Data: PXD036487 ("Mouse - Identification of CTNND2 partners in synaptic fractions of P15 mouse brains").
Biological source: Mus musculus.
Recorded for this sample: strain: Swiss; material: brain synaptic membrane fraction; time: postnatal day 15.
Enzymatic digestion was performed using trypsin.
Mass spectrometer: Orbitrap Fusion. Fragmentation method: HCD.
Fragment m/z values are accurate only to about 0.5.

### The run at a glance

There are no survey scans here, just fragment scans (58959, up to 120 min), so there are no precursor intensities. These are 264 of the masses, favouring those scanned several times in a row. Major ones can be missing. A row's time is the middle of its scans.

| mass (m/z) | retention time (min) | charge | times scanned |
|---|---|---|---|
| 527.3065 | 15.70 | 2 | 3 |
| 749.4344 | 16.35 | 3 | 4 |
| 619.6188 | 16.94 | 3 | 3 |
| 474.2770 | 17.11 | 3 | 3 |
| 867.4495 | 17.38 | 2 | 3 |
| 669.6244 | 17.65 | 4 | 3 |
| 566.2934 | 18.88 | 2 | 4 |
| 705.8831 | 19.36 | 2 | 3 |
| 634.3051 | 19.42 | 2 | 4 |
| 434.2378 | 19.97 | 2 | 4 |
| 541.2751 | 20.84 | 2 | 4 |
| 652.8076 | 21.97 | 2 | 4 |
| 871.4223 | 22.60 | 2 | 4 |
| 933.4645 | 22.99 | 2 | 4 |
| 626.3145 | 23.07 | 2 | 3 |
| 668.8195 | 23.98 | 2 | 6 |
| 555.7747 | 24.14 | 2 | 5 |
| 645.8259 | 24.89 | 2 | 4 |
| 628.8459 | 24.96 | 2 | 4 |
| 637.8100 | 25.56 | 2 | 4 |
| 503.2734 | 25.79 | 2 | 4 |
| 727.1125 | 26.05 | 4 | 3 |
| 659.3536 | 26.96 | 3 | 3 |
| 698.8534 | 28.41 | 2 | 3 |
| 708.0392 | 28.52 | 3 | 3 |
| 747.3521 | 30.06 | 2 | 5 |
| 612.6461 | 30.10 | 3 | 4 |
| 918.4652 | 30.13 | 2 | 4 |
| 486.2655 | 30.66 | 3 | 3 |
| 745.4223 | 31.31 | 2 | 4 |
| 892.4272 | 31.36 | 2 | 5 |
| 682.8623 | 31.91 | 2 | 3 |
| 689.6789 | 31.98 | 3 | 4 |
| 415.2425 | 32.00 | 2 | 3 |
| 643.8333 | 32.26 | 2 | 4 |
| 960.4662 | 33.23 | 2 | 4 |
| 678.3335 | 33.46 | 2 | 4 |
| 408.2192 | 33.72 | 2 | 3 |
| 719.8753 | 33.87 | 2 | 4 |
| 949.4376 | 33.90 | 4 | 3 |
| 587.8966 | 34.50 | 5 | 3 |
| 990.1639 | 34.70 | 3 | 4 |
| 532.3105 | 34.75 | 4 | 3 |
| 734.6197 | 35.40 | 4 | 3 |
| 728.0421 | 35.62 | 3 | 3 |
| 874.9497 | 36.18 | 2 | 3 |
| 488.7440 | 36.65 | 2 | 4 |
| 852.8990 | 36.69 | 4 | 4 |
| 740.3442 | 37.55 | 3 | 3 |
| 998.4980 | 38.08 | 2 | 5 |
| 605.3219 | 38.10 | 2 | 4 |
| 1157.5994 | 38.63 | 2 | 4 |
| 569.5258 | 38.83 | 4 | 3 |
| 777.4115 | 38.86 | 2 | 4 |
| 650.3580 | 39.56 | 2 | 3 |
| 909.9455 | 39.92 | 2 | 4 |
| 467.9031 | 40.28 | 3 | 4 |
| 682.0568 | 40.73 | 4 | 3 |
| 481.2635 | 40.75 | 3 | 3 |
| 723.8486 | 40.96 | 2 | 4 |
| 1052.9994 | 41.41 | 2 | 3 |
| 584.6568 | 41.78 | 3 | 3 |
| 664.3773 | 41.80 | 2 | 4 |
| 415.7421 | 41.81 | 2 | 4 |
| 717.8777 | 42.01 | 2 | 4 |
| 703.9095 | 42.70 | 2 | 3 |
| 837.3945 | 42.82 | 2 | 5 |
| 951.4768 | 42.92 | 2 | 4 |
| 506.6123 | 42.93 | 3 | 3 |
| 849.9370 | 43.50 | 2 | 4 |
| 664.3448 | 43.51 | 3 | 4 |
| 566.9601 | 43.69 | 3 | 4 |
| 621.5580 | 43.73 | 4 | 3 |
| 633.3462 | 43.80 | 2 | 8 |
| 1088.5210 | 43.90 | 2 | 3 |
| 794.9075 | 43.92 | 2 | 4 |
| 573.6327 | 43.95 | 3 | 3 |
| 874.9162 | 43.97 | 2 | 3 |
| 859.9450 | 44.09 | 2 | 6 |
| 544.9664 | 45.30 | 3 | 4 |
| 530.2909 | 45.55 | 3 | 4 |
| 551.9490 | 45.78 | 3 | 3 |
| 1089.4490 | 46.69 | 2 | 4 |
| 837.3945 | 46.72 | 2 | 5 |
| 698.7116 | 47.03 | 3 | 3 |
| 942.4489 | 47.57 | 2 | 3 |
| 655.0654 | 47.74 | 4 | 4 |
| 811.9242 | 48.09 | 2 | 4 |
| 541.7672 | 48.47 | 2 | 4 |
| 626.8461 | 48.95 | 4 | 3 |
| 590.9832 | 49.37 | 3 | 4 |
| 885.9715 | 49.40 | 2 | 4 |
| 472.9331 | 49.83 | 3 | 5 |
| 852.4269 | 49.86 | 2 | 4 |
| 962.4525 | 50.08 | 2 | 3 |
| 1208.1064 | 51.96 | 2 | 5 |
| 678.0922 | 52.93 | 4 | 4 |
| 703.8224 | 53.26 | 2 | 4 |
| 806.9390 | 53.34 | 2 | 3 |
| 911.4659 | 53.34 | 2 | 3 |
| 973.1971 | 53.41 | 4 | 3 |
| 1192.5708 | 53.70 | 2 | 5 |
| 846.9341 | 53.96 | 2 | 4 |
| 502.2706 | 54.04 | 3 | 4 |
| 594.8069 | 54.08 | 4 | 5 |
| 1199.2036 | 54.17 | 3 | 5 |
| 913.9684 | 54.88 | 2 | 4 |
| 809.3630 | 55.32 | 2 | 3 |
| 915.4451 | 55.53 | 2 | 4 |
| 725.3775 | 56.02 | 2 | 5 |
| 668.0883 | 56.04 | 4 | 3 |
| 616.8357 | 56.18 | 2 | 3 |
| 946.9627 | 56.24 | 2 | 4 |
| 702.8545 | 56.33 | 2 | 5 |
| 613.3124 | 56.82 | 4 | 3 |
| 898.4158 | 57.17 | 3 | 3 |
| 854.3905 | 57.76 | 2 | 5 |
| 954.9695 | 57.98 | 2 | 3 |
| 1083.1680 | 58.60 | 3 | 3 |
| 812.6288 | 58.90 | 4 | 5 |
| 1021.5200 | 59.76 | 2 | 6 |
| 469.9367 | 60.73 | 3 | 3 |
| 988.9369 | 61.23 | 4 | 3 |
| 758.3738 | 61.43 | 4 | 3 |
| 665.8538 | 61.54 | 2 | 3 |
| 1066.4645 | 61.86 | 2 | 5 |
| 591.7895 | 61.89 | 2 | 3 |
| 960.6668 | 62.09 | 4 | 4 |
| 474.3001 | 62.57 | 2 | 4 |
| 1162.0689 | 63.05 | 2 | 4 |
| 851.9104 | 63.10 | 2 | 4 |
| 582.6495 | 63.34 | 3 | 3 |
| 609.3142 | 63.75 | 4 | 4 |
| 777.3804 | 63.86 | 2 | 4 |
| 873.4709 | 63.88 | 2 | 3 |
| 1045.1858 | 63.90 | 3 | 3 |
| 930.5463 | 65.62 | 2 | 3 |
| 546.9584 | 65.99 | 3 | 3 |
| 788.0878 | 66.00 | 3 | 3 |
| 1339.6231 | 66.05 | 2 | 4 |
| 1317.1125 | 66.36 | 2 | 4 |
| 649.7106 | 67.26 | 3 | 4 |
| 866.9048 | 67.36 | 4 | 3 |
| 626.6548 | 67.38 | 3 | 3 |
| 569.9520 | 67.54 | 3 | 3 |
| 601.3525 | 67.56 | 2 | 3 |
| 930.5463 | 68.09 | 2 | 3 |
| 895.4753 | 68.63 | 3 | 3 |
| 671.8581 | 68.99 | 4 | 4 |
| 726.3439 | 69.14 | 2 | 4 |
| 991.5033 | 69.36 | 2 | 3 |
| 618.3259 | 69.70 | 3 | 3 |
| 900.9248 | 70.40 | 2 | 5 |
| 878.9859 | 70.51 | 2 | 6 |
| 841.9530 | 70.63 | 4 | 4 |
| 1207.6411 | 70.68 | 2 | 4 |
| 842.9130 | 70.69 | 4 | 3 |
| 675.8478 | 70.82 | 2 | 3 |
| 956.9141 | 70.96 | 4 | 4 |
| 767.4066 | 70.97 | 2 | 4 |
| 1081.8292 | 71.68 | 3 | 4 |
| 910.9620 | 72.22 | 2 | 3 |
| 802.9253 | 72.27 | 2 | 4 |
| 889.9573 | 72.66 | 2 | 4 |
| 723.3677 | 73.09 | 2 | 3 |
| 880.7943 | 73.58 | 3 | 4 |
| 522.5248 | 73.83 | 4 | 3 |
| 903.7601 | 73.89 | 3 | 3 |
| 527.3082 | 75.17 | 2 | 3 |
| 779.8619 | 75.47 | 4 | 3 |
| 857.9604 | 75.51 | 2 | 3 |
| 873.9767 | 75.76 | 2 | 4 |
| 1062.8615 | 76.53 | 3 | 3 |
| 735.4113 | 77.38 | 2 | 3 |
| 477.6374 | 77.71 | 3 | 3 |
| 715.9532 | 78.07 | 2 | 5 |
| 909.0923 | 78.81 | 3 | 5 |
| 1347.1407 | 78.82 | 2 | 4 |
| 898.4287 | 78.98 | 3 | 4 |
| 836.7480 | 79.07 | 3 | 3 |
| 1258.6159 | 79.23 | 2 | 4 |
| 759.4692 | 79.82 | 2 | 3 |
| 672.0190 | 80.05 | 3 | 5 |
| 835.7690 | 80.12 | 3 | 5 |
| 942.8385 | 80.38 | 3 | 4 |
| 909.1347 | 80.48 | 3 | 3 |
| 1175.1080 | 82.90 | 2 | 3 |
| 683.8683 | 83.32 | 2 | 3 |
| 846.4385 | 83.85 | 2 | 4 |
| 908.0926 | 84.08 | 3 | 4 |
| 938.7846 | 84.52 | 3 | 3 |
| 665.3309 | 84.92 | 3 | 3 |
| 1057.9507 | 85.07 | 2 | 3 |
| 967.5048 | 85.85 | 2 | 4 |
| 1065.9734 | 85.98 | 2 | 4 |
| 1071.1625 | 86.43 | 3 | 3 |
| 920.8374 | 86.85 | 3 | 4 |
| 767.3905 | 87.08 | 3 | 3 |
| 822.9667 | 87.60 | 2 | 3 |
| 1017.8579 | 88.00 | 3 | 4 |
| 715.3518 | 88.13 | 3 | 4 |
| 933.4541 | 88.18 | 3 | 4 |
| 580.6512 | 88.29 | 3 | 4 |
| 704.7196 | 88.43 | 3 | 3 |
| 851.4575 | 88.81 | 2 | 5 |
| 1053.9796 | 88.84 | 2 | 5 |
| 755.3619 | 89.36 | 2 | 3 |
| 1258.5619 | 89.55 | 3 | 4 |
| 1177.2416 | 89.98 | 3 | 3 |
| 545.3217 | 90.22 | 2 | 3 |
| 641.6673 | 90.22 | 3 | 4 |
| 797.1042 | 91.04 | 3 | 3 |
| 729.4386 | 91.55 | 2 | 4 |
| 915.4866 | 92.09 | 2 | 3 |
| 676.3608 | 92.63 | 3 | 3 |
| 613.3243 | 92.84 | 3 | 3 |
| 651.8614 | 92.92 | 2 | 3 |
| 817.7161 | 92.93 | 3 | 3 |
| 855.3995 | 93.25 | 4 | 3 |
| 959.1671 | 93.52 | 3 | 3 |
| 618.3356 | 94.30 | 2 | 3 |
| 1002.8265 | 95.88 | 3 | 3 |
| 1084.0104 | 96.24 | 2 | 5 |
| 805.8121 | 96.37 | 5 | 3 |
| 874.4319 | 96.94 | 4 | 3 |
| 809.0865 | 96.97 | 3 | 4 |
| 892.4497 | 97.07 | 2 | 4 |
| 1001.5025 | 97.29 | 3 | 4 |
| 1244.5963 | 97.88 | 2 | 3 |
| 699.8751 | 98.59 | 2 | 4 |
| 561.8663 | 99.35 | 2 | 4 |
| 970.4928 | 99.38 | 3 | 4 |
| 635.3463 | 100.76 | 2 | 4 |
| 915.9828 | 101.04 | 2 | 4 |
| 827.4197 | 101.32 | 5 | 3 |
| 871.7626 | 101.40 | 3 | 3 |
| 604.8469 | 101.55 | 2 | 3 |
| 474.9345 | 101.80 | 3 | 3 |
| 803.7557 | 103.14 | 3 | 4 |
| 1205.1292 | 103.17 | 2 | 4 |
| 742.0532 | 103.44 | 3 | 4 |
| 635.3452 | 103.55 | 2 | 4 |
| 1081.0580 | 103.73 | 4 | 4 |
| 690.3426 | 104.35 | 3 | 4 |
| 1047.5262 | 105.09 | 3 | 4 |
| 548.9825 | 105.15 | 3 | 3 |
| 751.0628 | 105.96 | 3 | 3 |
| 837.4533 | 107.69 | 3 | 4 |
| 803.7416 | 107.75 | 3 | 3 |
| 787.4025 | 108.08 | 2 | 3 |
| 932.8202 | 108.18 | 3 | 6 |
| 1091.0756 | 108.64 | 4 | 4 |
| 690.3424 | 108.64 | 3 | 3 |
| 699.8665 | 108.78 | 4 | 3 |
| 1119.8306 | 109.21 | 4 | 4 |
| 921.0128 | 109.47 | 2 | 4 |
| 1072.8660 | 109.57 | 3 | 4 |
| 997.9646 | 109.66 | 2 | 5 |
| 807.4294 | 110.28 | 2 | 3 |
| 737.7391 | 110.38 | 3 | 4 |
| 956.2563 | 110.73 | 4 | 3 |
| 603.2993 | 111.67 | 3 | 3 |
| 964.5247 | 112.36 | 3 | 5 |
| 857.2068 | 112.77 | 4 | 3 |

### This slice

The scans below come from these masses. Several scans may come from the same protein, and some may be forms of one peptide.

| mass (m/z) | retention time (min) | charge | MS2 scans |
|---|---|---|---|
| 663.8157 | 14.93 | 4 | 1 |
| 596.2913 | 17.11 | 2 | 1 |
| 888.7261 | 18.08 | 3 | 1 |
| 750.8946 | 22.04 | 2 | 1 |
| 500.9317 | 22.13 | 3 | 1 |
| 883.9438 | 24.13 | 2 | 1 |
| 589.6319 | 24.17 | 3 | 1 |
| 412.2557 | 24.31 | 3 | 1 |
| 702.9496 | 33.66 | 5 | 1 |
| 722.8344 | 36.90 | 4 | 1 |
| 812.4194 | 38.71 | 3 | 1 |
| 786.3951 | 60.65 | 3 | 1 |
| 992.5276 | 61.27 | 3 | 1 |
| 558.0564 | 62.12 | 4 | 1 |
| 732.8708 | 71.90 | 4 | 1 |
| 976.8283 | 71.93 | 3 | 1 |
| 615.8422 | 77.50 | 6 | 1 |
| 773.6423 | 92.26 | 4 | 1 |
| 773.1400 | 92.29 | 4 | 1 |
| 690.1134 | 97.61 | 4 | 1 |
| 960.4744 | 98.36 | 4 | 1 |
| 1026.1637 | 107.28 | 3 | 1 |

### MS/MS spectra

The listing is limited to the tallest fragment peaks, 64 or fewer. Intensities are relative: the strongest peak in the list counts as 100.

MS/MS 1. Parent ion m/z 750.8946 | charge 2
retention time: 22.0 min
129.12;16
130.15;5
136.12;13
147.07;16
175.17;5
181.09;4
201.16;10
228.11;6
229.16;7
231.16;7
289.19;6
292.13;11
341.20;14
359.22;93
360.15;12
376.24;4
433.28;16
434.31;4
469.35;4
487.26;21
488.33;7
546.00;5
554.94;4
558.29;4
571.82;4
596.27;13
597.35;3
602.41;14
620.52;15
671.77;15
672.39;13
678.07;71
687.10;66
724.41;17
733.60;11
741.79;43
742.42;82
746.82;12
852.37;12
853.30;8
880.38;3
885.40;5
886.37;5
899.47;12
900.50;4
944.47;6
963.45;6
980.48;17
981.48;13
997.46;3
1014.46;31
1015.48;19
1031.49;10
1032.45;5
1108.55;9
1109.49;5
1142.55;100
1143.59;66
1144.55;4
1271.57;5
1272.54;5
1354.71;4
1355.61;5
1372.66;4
Assigned peaks: {"y9": 1142.55, "y3 or b4": 359.22, "b12++": 678.07, "y9 isotope": 1143.59, "precursor-H2O++": 741.79, "b9": 1014.46, "y4": 487.26, "b9 isotope": 1015.48, "y1": 147.07, "y1-H2O": 129.12, "b11++": 620.52, "y11++": 671.77, "b4-H2O or y3-H2O": 341.20, "b6": 602.41, "y7": 899.47, "y4 isotope": 488.33, "b3-H2O": 228.11, "b8": 885.40, "b12": 1354.71, "y4-H2O": 469.35, "y7 isotope": 900.50, "b9-NH3": 997.46}
Top candidate: ASSLSRPWEKPDK (confidence 99%)
From: Pleckstrin homology domain-containing family O member 1 (Plekho1, Q9JIY0)

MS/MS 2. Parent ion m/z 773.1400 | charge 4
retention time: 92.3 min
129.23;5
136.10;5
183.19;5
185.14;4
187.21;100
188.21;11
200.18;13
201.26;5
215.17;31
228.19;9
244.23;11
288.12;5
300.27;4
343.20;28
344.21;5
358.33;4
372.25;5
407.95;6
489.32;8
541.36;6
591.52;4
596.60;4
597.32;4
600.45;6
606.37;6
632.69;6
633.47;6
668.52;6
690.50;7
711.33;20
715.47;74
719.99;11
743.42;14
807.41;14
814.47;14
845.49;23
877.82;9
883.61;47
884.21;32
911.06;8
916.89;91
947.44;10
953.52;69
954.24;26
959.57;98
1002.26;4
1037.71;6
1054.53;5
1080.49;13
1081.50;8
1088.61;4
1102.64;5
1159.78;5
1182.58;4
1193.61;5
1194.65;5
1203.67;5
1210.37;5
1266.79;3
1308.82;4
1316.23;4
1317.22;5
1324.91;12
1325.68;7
Assigned peaks: {"a2": 187.21, "y26+++ or y8-H2O": 959.57, "y25+++": 916.89, "y24+++": 883.61, "b2": 215.17, "b3": 343.20, "y23+++": 845.49, "y22+++": 807.41, "y7": 814.47, "y6": 743.42, "y9": 1080.49, "y24++": 1324.91, "y2": 244.23, "y24-H2O+++ or y24-NH3+++": 877.82, "y8++": 489.32, "y9 isotope": 1081.50, "y12++": 690.50, "y5": 606.37, "Imm-Y": 136.10, "y22++": 1210.37, "y6++": 372.25, "y1-H2O": 129.23, "y21++": 1159.78, "y10": 1193.61, "y10 isotope": 1194.65, "y18++": 1002.26, "y3": 358.33}
Top candidate: TIQVDNTDAEGRLILADALCYAHTFNPK (confidence 99%)
From: Cytosol aminopeptidase (Lap3, Q9CPY7)

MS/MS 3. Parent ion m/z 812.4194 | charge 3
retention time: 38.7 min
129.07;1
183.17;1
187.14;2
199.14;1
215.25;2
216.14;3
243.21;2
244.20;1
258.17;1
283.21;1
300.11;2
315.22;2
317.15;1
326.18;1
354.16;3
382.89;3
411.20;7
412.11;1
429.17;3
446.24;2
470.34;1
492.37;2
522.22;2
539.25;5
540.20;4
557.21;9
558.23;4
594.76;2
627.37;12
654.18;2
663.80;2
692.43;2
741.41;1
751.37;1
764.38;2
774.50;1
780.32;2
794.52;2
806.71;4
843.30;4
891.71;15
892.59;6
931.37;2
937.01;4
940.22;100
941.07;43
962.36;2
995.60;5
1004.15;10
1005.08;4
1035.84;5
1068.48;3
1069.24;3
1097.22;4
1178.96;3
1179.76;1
Assigned peaks: {"y19++": 940.22, "y18++": 891.71, "y19+++": 627.37, "y20++": 1004.15, "b7": 557.21, "b6-H2O": 411.20, "b7-H2O": 539.25, "precursor-H2O+++": 806.71, "y17++": 843.30, "b7 isotope": 558.23, "y22++": 1097.22, "b6": 429.17, "y8++": 382.89, "y21++": 1068.48, "y18+++": 594.76, "y8": 764.38, "b6-H2O isotope": 412.11}
Top candidate: GGGAGEQPPPPSAR(+14.02)STPLPGPPGSPR (confidence 35%)
From: Serine/threonine-protein kinase BRSK1 (Brsk1, Q5RJI5), if the peptide is right

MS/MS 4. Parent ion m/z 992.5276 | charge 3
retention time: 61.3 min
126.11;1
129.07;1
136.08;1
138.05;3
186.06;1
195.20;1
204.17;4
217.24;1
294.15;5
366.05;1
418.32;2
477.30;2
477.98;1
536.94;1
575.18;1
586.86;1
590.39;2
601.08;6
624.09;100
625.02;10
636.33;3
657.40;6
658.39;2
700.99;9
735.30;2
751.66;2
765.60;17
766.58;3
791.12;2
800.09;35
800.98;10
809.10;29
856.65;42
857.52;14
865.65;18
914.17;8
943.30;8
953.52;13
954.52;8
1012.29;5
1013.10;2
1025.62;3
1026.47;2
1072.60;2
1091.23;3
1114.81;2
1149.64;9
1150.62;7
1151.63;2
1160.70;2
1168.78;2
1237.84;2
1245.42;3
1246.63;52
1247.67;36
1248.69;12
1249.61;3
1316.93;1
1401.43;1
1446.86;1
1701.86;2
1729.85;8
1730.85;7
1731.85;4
Assigned peaks: {"y12++": 624.09, "y12": 1246.63, "y8 or b16-H2O++": 856.65, "y12 isotope": 1247.67, "b15-H2O++": 800.09, "b15++": 809.10, "b16++": 865.65, "b14++": 765.60, "y9": 953.52, "b13++": 700.99, "y11": 1149.64, "b16": 1729.85, "b17++": 914.17, "y9 isotope": 954.52, "b16 isotope": 1730.85, "y11 isotope": 1150.62, "y6": 657.40, "b11++": 601.08, "b19++": 1012.29, "y6 isotope": 658.39, "y9++": 477.30, "b10": 1072.60, "y14": 1446.86}
Top candidate: DTAPARPLHLQAEESLPPVPAQPGQLSR (confidence 90%)
From: Pleckstrin homology domain-containing family O member 1 (Plekho1, Q9JIY0)

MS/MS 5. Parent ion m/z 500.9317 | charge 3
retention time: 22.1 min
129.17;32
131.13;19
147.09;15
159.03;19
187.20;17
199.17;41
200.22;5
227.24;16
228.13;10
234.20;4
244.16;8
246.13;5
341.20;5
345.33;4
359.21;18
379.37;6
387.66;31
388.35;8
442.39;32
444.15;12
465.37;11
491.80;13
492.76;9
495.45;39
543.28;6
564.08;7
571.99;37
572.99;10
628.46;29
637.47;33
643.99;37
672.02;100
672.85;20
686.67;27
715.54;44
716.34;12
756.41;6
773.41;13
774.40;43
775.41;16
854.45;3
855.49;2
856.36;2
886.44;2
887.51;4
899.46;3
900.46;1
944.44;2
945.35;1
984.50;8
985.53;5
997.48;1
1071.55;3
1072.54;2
The same neutral mass as scan 1, in a different charge state and at about the same time. The peaks in common include that scan's y1, y7 and y11++.
Assigned peaks: {"y11++": 672.02, "y12++": 715.54, "y9++ or b10++": 571.99, "y1-H2O": 129.17, "y10++": 628.46, "a2": 131.13, "y3 or b4": 359.21, "y1": 147.09, "b3": 246.13, "y7": 899.46, "y7 isotope": 900.46}
Top candidate: ASSLSRPWEKPDK (confidence 99%)
From: Pleckstrin homology domain-containing family O member 1 (Plekho1, Q9JIY0)

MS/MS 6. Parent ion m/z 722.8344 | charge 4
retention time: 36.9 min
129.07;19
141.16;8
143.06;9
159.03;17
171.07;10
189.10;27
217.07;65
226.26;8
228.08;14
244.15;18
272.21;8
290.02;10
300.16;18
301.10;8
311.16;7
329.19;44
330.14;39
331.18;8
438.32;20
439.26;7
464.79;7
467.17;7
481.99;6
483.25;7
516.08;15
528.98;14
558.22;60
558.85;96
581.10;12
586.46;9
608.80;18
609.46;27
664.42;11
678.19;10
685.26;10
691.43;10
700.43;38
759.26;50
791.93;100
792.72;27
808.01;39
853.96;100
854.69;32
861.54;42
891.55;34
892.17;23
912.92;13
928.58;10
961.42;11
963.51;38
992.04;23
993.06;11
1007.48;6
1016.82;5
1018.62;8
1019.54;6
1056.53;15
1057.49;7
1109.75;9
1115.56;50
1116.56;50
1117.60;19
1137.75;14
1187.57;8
Assigned peaks: {"y22+++": 791.93, "y23+++": 853.96, "b2": 217.07, "y13++": 700.43, "b8 or y18++": 963.51, "y24+++": 891.55, "a2": 189.10, "y19++": 992.04, "y1-H2O": 129.07, "Imm-W": 159.03, "b4": 516.08, "y10": 1056.53, "y10++": 528.98, "y21++": 1137.75, "y16+++": 581.10, "y13-H2O++": 691.43, "y8": 928.58, "y11++": 586.46, "y13+++": 467.17, "y8++": 464.79, "y10 isotope": 1057.49}
Top candidate: SELWVYKGQGPDEPMDGASGENEHKK (confidence 90%)
From: Inositol 1,4,5-trisphosphate-gated calcium channel ITPR1 (Itpr1, P11881)

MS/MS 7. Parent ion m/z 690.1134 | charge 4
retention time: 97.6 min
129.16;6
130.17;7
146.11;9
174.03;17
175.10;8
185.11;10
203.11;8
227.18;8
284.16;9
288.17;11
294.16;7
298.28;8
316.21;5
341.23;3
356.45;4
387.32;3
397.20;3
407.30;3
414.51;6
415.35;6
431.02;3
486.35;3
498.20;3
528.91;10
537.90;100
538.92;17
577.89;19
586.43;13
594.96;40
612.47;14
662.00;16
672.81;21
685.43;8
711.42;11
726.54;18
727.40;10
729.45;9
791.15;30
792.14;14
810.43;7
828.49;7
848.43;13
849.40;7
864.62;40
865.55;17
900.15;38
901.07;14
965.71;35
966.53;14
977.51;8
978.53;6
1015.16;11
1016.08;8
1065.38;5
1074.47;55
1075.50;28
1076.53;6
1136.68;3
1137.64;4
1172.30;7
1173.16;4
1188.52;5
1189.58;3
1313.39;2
Assigned peaks: {"y14++": 864.62, "y15++": 900.15, "y16++": 965.71, "y13++": 791.15, "y12++": 726.54, "y11++": 662.00, "y10++ or b7-H2O": 612.47, "y17++": 1015.16, "a3": 288.17, "b8-H2O": 711.42, "b2-H2O": 185.11, "b8": 729.45, "y2": 284.16, "b3-H2O": 298.28, "b2": 203.11, "b9": 828.49, "y1-NH3": 130.17, "b4": 415.35, "y1-H2O": 129.16, "b3": 316.21, "a4": 387.32, "b5": 486.35, "y20++": 1136.68}
Top candidate: TTLVAGSVVMAFEEVCPERIDLIHK (confidence 99%)
From: AP-3 complex subunit beta-2 (Ap3b2, Q9JME5)

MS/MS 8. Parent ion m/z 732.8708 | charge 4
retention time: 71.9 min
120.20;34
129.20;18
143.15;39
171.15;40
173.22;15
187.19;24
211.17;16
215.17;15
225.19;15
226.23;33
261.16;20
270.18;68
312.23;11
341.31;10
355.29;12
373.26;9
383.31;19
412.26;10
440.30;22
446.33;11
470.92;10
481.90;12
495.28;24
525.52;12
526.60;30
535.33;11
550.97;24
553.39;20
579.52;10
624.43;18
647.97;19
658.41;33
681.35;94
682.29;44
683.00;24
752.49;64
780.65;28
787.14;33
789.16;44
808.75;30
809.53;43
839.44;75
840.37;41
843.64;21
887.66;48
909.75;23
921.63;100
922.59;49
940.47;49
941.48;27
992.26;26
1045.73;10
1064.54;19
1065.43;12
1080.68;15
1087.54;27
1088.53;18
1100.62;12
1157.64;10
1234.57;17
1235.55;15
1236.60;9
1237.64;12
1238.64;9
Assigned peaks: {"b17++": 921.63, "y6": 681.35, "y8": 839.44, "b3": 270.18, "y7 or b14++": 752.49, "y9": 940.47, "y6 isotope": 682.29, "y8 isotope": 840.37, "b2": 171.15, "a2": 143.15, "Imm-F": 120.20, "b15++": 808.75, "y10": 1087.54, "y9 isotope": 941.48, "y4": 495.28, "b5": 440.30, "b6": 553.39, "y2": 261.16, "b4": 383.31, "y10 isotope": 1088.53, "y1-H2O": 129.20, "y5": 624.43, "a4": 355.29, "y9++": 470.92, "y6++": 341.31, "b19++": 1045.73}
Top candidate: GLVLGIYAKDKDDDLPQFTSAGESFNK (confidence 99%)
From: Cytosol aminopeptidase (Lap3, Q9CPY7)

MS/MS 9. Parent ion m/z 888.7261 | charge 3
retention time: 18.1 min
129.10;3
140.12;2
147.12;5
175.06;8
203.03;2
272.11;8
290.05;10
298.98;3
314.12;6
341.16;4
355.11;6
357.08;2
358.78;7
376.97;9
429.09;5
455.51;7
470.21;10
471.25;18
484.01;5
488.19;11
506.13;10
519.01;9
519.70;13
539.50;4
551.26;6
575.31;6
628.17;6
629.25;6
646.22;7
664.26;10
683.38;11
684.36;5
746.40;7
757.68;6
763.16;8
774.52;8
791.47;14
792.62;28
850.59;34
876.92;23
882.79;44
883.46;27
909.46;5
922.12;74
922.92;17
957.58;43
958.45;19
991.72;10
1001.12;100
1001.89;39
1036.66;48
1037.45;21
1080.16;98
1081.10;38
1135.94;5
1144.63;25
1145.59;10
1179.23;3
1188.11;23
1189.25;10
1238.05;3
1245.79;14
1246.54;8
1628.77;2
Assigned peaks: {"y20++": 1001.12, "y22++": 1080.16, "y18++": 922.12, "y21++": 1036.66, "precursor-H2O+++": 882.79, "y19++": 957.58, "y24+++ or b25-H2O+++": 792.62, "y23++": 1144.63, "y24++ or b25-H2O++": 1188.11, "y4": 471.25, "y25++ or b26++": 1245.79, "y15++": 791.47, "y10++": 519.70, "y6": 683.38, "b5-H2O": 488.19, "b7": 664.26, "b21++": 991.72, "b3": 290.05, "b5": 506.13, "b4": 376.97, "y14++": 763.16, "y2": 272.11, "b7-H2O": 646.22, "y9++": 484.01, "a2": 147.12, "y6 isotope": 684.36, "y24-H2O++": 1179.23}
Top candidate: SSDSESASASSSGSERDAGPEPDKAPR (confidence 99%)
From: Diacylglycerol kinase zeta (Dgkz, Q80UP3)

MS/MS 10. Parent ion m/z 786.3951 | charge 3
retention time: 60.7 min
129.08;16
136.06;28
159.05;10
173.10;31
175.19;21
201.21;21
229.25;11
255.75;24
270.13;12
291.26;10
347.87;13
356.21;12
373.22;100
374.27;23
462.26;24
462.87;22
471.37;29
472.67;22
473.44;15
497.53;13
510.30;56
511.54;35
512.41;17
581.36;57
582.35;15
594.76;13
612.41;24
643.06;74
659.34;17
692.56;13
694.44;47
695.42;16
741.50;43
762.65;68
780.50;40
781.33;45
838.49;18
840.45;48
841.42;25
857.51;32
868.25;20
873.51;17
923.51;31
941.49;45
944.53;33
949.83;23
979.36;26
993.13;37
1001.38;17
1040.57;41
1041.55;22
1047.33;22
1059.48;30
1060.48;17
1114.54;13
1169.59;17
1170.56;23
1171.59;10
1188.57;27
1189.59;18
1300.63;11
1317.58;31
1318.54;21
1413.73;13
Assigned peaks: {"y3": 373.22, "y5": 581.36, "y4": 510.30, "b7": 840.45, "y6": 694.44, "b8": 941.49, "b6": 741.50, "b9": 1040.57, "precursor-H2O+++": 780.50, "b17++": 993.13, "y8": 944.53, "y7": 857.51, "y11": 1317.58, "b8-H2O": 923.51, "y9": 1059.48, "b8++": 471.37, "Imm-Y": 136.06, "y10": 1188.57, "b7 isotope": 841.42, "b5": 612.41, "y4++": 255.75, "y3 isotope": 374.27, "y10-H2O": 1170.56, "y1": 175.19, "y11 isotope": 1318.54, "y10 isotope": 1189.59, "y9 isotope": 1060.48, "b10": 1169.59, "y11++": 659.34, "y15++": 873.51, "y6 isotope": 695.42, "y5 isotope": 582.35, "b12": 1413.73, "y10++": 594.76, "y6++": 347.87, "a3 or y3-NH3": 356.21, "y11-NH3": 1300.63, "y10-H2O isotope": 1171.59, "y5++": 291.26}
Top candidate: NRILDEVTVEEDSYLAHPTR (confidence 99%)
From: Pleckstrin homology domain-containing family O member 1 (Plekho1, Q9JIY0)

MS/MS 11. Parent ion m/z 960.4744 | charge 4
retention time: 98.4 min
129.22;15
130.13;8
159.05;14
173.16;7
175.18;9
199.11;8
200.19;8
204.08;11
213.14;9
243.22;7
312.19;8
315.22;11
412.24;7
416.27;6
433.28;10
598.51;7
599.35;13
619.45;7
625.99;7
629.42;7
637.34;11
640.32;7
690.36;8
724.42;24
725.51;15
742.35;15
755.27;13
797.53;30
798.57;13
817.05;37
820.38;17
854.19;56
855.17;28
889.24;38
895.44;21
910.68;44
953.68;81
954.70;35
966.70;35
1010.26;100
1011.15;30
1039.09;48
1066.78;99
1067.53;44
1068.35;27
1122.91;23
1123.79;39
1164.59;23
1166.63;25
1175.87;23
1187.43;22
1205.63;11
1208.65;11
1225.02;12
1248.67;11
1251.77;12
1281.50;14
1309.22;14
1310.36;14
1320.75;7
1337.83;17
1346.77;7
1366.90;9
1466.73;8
Assigned peaks: {"y18++": 1010.26, "y19++": 1066.78, "y17++": 953.68, "b16++": 854.19, "y28+++": 1039.09, "b17++": 910.68, "y16++": 889.24, "b22+++": 817.05, "b18++": 966.70, "b15++": 797.53, "b7": 724.42, "y11": 1164.59, "y21++": 1187.43, "b24++": 1337.83, "y7": 820.38, "y1-H2O": 129.22, "b7 isotope": 725.51, "b23++": 1281.50, "Imm-W": 159.05, "b22++": 1225.02, "y22++": 1251.77, "b3": 315.22, "b6": 637.34, "y4": 433.28, "b27++": 1466.73, "b4": 412.24, "y4-NH3": 416.27}
Top candidate: AKDPPQSPPDSESEQLLLETERLLGEASSNWSQAK via the M+1 peak (confidence 80%); AKDPPQSPPDSESEQ(+0.98)LLLETERLLGEASSNWSQAK (confidence 5%)
From: Pleckstrin homology domain-containing family O member 1 (Plekho1, Q9JIY0)

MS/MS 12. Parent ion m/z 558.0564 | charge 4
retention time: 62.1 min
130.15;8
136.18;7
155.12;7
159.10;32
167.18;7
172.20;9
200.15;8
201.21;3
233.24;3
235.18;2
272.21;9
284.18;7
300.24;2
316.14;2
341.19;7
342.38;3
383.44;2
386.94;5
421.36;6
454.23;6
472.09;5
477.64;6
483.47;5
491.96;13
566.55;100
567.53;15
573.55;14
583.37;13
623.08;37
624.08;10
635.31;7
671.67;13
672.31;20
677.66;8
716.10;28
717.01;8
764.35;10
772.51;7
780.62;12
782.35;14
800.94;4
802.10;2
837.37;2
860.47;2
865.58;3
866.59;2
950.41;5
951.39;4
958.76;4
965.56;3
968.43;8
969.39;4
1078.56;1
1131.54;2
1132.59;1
Assigned peaks: {"y11++": 566.55, "y12++": 623.08, "b3++": 159.10, "b16++": 782.35, "y13++": 671.67, "b10++": 491.96, "b8-H2O": 780.62, "y2": 272.21, "b13++": 635.31, "y5++": 284.18, "b10-NH3": 965.56, "b3-NH3": 300.24, "y11": 1131.54, "y8": 860.47, "y11 isotope": 1132.59}
Top candidate: KSTSSIPPSPLACPPVPTPPPR via the M+3 peak (confidence 98%)
From: Microtubule-associated serine/threonine-protein kinase 3 (Mast3, Q3U214)

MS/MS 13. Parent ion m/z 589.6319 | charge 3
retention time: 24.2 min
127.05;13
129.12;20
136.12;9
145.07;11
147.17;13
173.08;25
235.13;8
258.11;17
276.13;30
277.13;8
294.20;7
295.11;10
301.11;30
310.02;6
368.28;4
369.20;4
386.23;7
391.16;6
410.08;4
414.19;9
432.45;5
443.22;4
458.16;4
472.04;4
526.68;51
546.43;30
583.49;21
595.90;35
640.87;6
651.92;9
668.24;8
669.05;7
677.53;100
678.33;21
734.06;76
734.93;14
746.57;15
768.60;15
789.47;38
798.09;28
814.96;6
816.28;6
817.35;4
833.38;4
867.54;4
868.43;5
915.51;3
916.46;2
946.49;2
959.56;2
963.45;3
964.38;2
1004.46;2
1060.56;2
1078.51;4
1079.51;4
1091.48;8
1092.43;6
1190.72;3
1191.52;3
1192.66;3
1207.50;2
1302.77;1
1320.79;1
Assigned peaks: {"y11++": 677.53, "y12++": 734.06, "y10++": 595.90, "b3": 301.11, "y9++": 546.43, "y2": 276.13, "y13++": 798.09, "b2": 173.08, "y1-H2O": 129.12, "y2-H2O": 258.11, "b13++": 746.57, "y1": 147.17, "a2": 145.07, "Imm-Y": 136.12, "b4": 414.19, "y9": 1091.48, "y11-H2O++": 668.24, "a4": 386.23, "y9 isotope": 1092.43, "y3": 391.16, "y10": 1190.72, "y10 isotope": 1191.52, "y8": 1004.46}
Top candidate: GDQLYVSEKEVKDEK (confidence 99%)
From: Pleckstrin homology domain-containing family O member 1 (Plekho1, Q9JIY0)

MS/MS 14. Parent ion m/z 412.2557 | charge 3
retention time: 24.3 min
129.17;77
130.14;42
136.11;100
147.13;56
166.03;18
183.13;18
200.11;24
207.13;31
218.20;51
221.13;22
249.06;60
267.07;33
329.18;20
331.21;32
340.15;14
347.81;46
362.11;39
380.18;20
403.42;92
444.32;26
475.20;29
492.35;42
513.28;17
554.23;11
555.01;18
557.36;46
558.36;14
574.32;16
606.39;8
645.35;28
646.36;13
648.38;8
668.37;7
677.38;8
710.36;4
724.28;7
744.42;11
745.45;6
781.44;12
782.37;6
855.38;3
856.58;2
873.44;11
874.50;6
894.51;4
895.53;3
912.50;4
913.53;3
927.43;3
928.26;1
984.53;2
Assigned peaks: {"Imm-Y": 136.11, "b7++": 403.42, "b2++ or y1-H2O": 129.17, "y1": 147.13, "y3": 331.21, "y6++": 329.18, "y3++": 166.03, "y10++": 554.23}
Top candidate: KKYSAQVVALK (confidence 95%)
From: Serine/threonine-protein kinase 36 (Stk36, Q69ZM6)

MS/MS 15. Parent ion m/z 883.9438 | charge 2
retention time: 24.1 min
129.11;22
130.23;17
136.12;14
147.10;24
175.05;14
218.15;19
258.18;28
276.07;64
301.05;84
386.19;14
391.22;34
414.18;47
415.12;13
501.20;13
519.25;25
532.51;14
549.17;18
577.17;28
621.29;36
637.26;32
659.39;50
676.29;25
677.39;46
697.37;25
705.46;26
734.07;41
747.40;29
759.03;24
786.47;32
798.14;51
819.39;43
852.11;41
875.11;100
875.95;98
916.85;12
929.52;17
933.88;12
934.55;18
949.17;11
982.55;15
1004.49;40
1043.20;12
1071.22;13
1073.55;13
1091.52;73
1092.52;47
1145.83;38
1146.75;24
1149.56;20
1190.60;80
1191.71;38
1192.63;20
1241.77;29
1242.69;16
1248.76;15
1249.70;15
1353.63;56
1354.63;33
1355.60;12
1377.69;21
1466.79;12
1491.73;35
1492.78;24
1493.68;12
Same neutral mass as scan 13, at another charge and at about the same time. The peaks in common include that scan's y2, y3, y8, y9, y10, y11++, y12++ and y13++.
Assigned peaks: {"precursor-H2O++": 875.11, "b3": 301.05, "y10": 1190.60, "y9": 1091.52, "y2": 276.07, "y11": 1353.63, "y13++": 798.14, "b4": 414.18, "y9 isotope": 1092.52, "y11++": 677.39, "y12++": 734.07, "y8": 1004.49, "y10 isotope": 1191.71, "b13": 1491.73, "y3": 391.22, "y11 isotope": 1354.63, "y6": 747.40, "y2-H2O": 258.18, "b5": 577.17, "b6": 676.29, "y4": 519.25, "y1": 147.10, "b13 isotope": 1492.78, "y1-H2O": 129.11, "b10": 1149.56, "a5": 549.17, "a4": 386.19, "Imm-Y": 136.12, "b4 isotope": 415.12, "y4-H2O": 501.20, "y9-H2O": 1073.55, "y12": 1466.79}
Top candidate: GDQLYVSEKEVKDEK (confidence 99%)
From: Pleckstrin homology domain-containing family O member 1 (Plekho1, Q9JIY0)

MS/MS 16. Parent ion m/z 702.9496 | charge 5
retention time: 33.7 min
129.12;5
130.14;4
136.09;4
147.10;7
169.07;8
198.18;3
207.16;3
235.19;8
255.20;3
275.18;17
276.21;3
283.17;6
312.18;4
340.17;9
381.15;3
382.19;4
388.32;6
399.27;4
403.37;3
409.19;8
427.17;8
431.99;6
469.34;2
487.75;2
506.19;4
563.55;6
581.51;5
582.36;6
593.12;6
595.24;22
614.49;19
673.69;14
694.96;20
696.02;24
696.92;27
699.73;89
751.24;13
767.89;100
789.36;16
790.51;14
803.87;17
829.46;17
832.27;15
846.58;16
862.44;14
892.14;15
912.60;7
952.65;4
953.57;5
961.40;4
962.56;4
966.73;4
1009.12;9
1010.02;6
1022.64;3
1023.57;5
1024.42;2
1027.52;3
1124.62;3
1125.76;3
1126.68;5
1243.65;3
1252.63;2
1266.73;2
Assigned peaks: {"precursor-H2O^5": 699.73, "b8-H2O": 595.24, "y21+++": 829.46, "y15++": 892.14, "y7": 862.44, "y19+++": 751.24, "y17++": 1009.12, "b5-H2O": 340.17, "b2-H2O": 169.07, "b6-H2O": 427.17, "y1": 147.10, "b4-H2O": 283.17, "y7++": 431.99, "y1-H2O": 129.12, "Imm-Y": 136.09, "y6++": 403.37, "y9": 1124.62, "y10": 1252.63}
Top candidate: EGGGGSPAYHLPHPHPHPPQHAQYVGPYRLEK (confidence 90%)
From: Serine/threonine-protein kinase BRSK1 (Brsk1, Q5RJI5)

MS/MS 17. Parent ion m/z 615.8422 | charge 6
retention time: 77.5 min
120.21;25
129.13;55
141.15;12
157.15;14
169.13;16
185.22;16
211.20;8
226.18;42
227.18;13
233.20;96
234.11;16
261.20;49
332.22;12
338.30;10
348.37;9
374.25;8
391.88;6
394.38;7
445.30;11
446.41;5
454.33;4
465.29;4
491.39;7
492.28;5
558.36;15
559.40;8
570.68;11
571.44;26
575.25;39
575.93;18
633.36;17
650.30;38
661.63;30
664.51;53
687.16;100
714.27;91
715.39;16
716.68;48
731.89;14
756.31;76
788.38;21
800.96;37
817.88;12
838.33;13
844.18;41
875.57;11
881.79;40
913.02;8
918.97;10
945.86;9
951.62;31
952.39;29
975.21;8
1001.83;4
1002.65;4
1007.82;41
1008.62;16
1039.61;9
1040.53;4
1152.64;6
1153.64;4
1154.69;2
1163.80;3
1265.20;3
Assigned peaks: {"a2": 233.20, "y1-H2O": 129.13, "b2": 261.20, "y27+++": 1007.82, "y22+++": 844.18, "y23+++": 881.79, "y21+++": 800.96, "y25+++": 951.62, "Imm-F": 120.21, "y5": 558.36, "y3": 332.22, "y4 or b4": 445.30, "y16++ or b17-H2O++": 918.97, "y10": 1039.61, "y6++": 348.37, "y26+++": 975.21, "b3": 374.25, "y7++": 391.88, "y11": 1152.64, "y10 isotope": 1040.53, "y11 isotope": 1153.64, "y22++": 1265.20}
Top candidate: LFLAPKPAPILESSFKDRDHFQLGSLSHLLNAK (confidence 98%)
From: AP-3 complex subunit beta-2 (Ap3b2, Q9JME5)

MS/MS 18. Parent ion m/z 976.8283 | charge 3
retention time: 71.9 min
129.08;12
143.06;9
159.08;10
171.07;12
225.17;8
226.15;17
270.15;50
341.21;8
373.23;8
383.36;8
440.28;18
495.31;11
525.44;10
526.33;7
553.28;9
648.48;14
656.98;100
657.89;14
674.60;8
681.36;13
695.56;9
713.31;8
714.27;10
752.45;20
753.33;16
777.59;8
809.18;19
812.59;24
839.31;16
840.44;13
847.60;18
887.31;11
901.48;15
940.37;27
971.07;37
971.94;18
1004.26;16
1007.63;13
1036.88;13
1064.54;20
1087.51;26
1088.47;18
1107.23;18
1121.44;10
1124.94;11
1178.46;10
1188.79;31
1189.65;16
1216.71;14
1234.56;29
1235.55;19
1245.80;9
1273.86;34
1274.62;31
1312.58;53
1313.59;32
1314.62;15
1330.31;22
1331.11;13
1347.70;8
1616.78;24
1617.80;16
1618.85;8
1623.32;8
Same neutral mass as scan 8, at another charge and at about the same time. Recurring here: that scan's b6, b15++, y4, y6, y6++, y8, y9 and y10.
Assigned peaks: {"y12++": 656.98, "y12": 1312.58, "b3": 270.15, "precursor-H2O+++": 971.07, "y23++": 1273.86, "y12 isotope": 1313.59, "y21++": 1188.79, "y9": 940.37, "y10": 1087.51, "b15": 1616.78, "y24++": 1330.31, "b14++ or y7": 752.45, "b15++": 809.18, "b5": 440.28, "y10 isotope": 1088.47, "y20++": 1107.23, "y8": 839.31, "b15 isotope": 1617.80, "y18++": 1007.63, "y6": 681.36, "b2": 171.07, "y1-H2O": 129.08, "b21++": 1124.94, "y4": 495.31, "y24+++": 887.31, "a2": 143.06, "b6": 553.28, "b4": 383.36, "y13++": 713.31, "y6++": 341.21}
Top candidate: GLVLGIYAKDKDDDLPQFTSAGESFNK (confidence 99%)
From: Cytosol aminopeptidase (Lap3, Q9CPY7)

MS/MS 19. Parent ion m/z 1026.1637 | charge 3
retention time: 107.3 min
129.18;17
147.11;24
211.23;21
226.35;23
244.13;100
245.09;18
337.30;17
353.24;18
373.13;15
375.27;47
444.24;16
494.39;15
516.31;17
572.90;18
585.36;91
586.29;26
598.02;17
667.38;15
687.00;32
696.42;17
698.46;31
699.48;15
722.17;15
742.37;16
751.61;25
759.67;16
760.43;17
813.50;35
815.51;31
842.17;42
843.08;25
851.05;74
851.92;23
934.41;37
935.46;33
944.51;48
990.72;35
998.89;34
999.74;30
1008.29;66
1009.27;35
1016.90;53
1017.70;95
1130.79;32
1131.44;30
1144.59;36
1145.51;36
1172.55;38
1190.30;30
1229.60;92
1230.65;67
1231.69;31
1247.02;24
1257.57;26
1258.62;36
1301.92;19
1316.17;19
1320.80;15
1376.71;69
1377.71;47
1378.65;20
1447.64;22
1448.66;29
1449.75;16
Assigned peaks: {"y2": 244.13, "y11": 1229.60, "y5": 585.36, "b17++": 851.05, "y12": 1376.71, "y11 isotope": 1230.65, "y8": 944.51, "y3": 375.27, "y12 isotope": 1377.71, "y10": 1172.55, "b10": 934.41, "b12": 1144.59, "y7": 813.50, "b14++": 687.00, "y6": 698.46, "b16++": 815.51, "b23++": 1190.30, "b13": 1257.57, "y5 isotope": 586.29, "b15++": 751.61, "y1": 147.11, "b24++": 1247.02, "y13": 1447.64, "b12++": 572.90, "y1-H2O": 129.18, "b11++": 516.31, "b15-H2O++": 742.37, "y6 isotope": 699.48}
Top candidate: NGATGPHSPDPLLDEQAFGDLMDLPIMPK (confidence 99%)
From: Cdc42 effector protein 4 (Cdc42ep4, Q9JM96)

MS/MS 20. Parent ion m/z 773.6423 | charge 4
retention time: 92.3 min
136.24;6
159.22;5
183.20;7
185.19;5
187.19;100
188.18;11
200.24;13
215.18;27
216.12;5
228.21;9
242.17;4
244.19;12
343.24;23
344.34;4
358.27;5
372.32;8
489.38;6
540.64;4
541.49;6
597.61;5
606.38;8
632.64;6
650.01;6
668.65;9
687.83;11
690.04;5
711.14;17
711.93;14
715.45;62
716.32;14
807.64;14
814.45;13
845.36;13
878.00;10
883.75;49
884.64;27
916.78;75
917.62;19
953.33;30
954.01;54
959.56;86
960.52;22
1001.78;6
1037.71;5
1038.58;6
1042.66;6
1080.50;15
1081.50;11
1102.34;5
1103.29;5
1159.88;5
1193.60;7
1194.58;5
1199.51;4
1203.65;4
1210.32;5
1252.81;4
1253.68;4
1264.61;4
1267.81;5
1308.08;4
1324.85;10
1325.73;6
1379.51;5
Assigned peaks: {"a2": 187.19, "y26+++": 959.56, "y25+++": 916.78, "y24+++": 883.75, "b2": 215.18, "b3": 343.24, "y9": 1080.50, "y23+++": 845.36, "y7": 814.45, "y2": 244.19, "y9 isotope": 1081.50, "y24++": 1324.85, "y18+++": 668.65, "y6++": 372.32, "y5": 606.38, "y10": 1193.60, "y8++": 489.38, "Imm-Y": 136.24, "y10 isotope": 1194.58, "y22++": 1210.32, "y20++": 1102.34, "y3": 358.27, "y21++": 1159.88, "y11": 1264.61}
Top candidate: TIQVDNTDAEGRLILADALCYAHTFNPK via the M+2 peak (confidence 98%)
From: Cytosol aminopeptidase (Lap3, Q9CPY7)

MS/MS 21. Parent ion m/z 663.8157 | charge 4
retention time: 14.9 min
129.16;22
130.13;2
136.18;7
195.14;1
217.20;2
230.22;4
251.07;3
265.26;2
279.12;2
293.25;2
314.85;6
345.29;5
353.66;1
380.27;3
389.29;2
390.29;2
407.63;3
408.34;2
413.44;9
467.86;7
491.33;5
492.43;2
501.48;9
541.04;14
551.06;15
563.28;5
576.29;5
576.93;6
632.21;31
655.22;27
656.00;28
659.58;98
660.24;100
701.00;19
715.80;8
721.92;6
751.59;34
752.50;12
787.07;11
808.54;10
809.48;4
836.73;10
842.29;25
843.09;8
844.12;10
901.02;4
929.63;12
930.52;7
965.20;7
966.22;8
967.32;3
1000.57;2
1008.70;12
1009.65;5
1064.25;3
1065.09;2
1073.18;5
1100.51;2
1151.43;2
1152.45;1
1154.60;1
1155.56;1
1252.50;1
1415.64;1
Assigned peaks: nothing assigned
Top candidate: none found

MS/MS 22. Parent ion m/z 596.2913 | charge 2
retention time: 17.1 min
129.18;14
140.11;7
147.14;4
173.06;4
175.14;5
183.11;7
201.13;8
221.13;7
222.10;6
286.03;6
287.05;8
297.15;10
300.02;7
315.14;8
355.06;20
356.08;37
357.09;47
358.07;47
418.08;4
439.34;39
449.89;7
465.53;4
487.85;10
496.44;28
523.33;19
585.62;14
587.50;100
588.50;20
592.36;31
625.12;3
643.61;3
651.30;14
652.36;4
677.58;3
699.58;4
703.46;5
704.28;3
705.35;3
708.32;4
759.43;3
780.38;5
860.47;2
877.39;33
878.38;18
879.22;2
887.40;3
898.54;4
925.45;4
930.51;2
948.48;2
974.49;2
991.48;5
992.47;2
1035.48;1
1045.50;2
Assigned peaks: {"precursor-H2O++": 587.50, "y7++": 439.34, "y7": 877.39, "y8++": 496.44, "y4": 523.33, "y7 isotope": 878.38, "y5 or b6-H2O": 651.30, "b3-H2O": 297.15, "a3": 287.05, "b3": 315.14, "b2": 201.13, "b2-H2O": 183.11, "y6": 780.38, "y8": 991.48, "y1": 175.14, "a2": 173.06, "y7-NH3": 860.47, "y8 isotope": 992.47, "y8-NH3": 974.49, "y9-NH3": 1045.50, "b8": 930.51}
Top candidate: EANPEKFNSR (confidence 99%)
From: Diacylglycerol kinase zeta (Dgkz, Q80UP3) (or a close relative)

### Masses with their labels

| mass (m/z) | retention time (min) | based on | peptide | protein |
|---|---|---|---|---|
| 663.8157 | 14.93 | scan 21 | no label | - |
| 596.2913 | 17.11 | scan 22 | EANPEKFNSR | Dgkz (or a close relative) |
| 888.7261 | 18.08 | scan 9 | SSDSESASASSSGSERDAGPEPDKAPR | Dgkz |
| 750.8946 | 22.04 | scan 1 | ASSLSRPWEKPDK | Plekho1 |
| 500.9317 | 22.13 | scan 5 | ASSLSRPWEKPDK | Plekho1 |
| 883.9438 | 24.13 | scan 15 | GDQLYVSEKEVKDEK | Plekho1 |
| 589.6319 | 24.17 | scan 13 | GDQLYVSEKEVKDEK | Plekho1 |
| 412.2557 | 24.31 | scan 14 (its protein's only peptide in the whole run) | KKYSAQVVALK | Stk36 (rests on one peptide) |
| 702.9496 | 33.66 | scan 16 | EGGGGSPAYHLPHPHPHPPQHAQYVGPYRLEK | Brsk1 |
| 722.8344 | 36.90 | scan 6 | SELWVYKGQGPDEPMDGASGENEHKK | Itpr1 |
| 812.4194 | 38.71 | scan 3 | GGGAGEQPPPPSAR(+14.02)STPLPGPPGSPR (only a guess) | Brsk1, if the peptide is right |
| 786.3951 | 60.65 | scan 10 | NRILDEVTVEEDSYLAHPTR | Plekho1 |
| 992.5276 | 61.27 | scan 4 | DTAPARPLHLQAEESLPPVPAQPGQLSR | Plekho1 |
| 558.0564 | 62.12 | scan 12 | KSTSSIPPSPLACPPVPTPPPR via the M+3 peak | Mast3 |
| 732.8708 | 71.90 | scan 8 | GLVLGIYAKDKDDDLPQFTSAGESFNK | Lap3 |
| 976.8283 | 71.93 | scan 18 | GLVLGIYAKDKDDDLPQFTSAGESFNK | Lap3 |
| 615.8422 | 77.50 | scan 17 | LFLAPKPAPILESSFKDRDHFQLGSLSHLLNAK | Ap3b2 |
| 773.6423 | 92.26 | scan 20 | TIQVDNTDAEGRLILADALCYAHTFNPK via the M+2 peak | Lap3 |
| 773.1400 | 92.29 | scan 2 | TIQVDNTDAEGRLILADALCYAHTFNPK | Lap3 |
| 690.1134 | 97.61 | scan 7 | TTLVAGSVVMAFEEVCPERIDLIHK | Ap3b2 |
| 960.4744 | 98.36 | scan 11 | AKDPPQSPPDSESEQLLLETERLLGEASSNWSQAK via the M+1 peak (modification uncertain) | Plekho1 |
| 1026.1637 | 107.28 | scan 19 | NGATGPHSPDPLLDEQAFGDLMDLPIMPK | Cdc42ep4 |

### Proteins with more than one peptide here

- Scans 1, 4, 5, 10, 11, 13 and 15: 5 peptides of Pleckstrin homology domain-containing family O member 1 (Plekho1, Q9JIY0). These scans cover residues 49-63, 135-154, 236-248, 279-306 and 335-369 of its 408 residues.
- Scans 2, 8, 18 and 20: 2 peptides of Cytosol aminopeptidase (Lap3, Q9CPY7). These scans cover residues 35-61 and 357-384 of its 519 residues.
- Scans 7 and 17: 2 peptides of AP-3 complex subunit beta-2 (Ap3b2, Q9JME5). These scans cover residues 195-219 and 602-634 of its 1082 residues.
- Scans 9 and 22: 2 peptides of Diacylglycerol kinase zeta (Dgkz, Q80UP3). These scans cover residues 12-38 and 469-478 of its 929 residues. 1 of the peptides could also come from a close relative.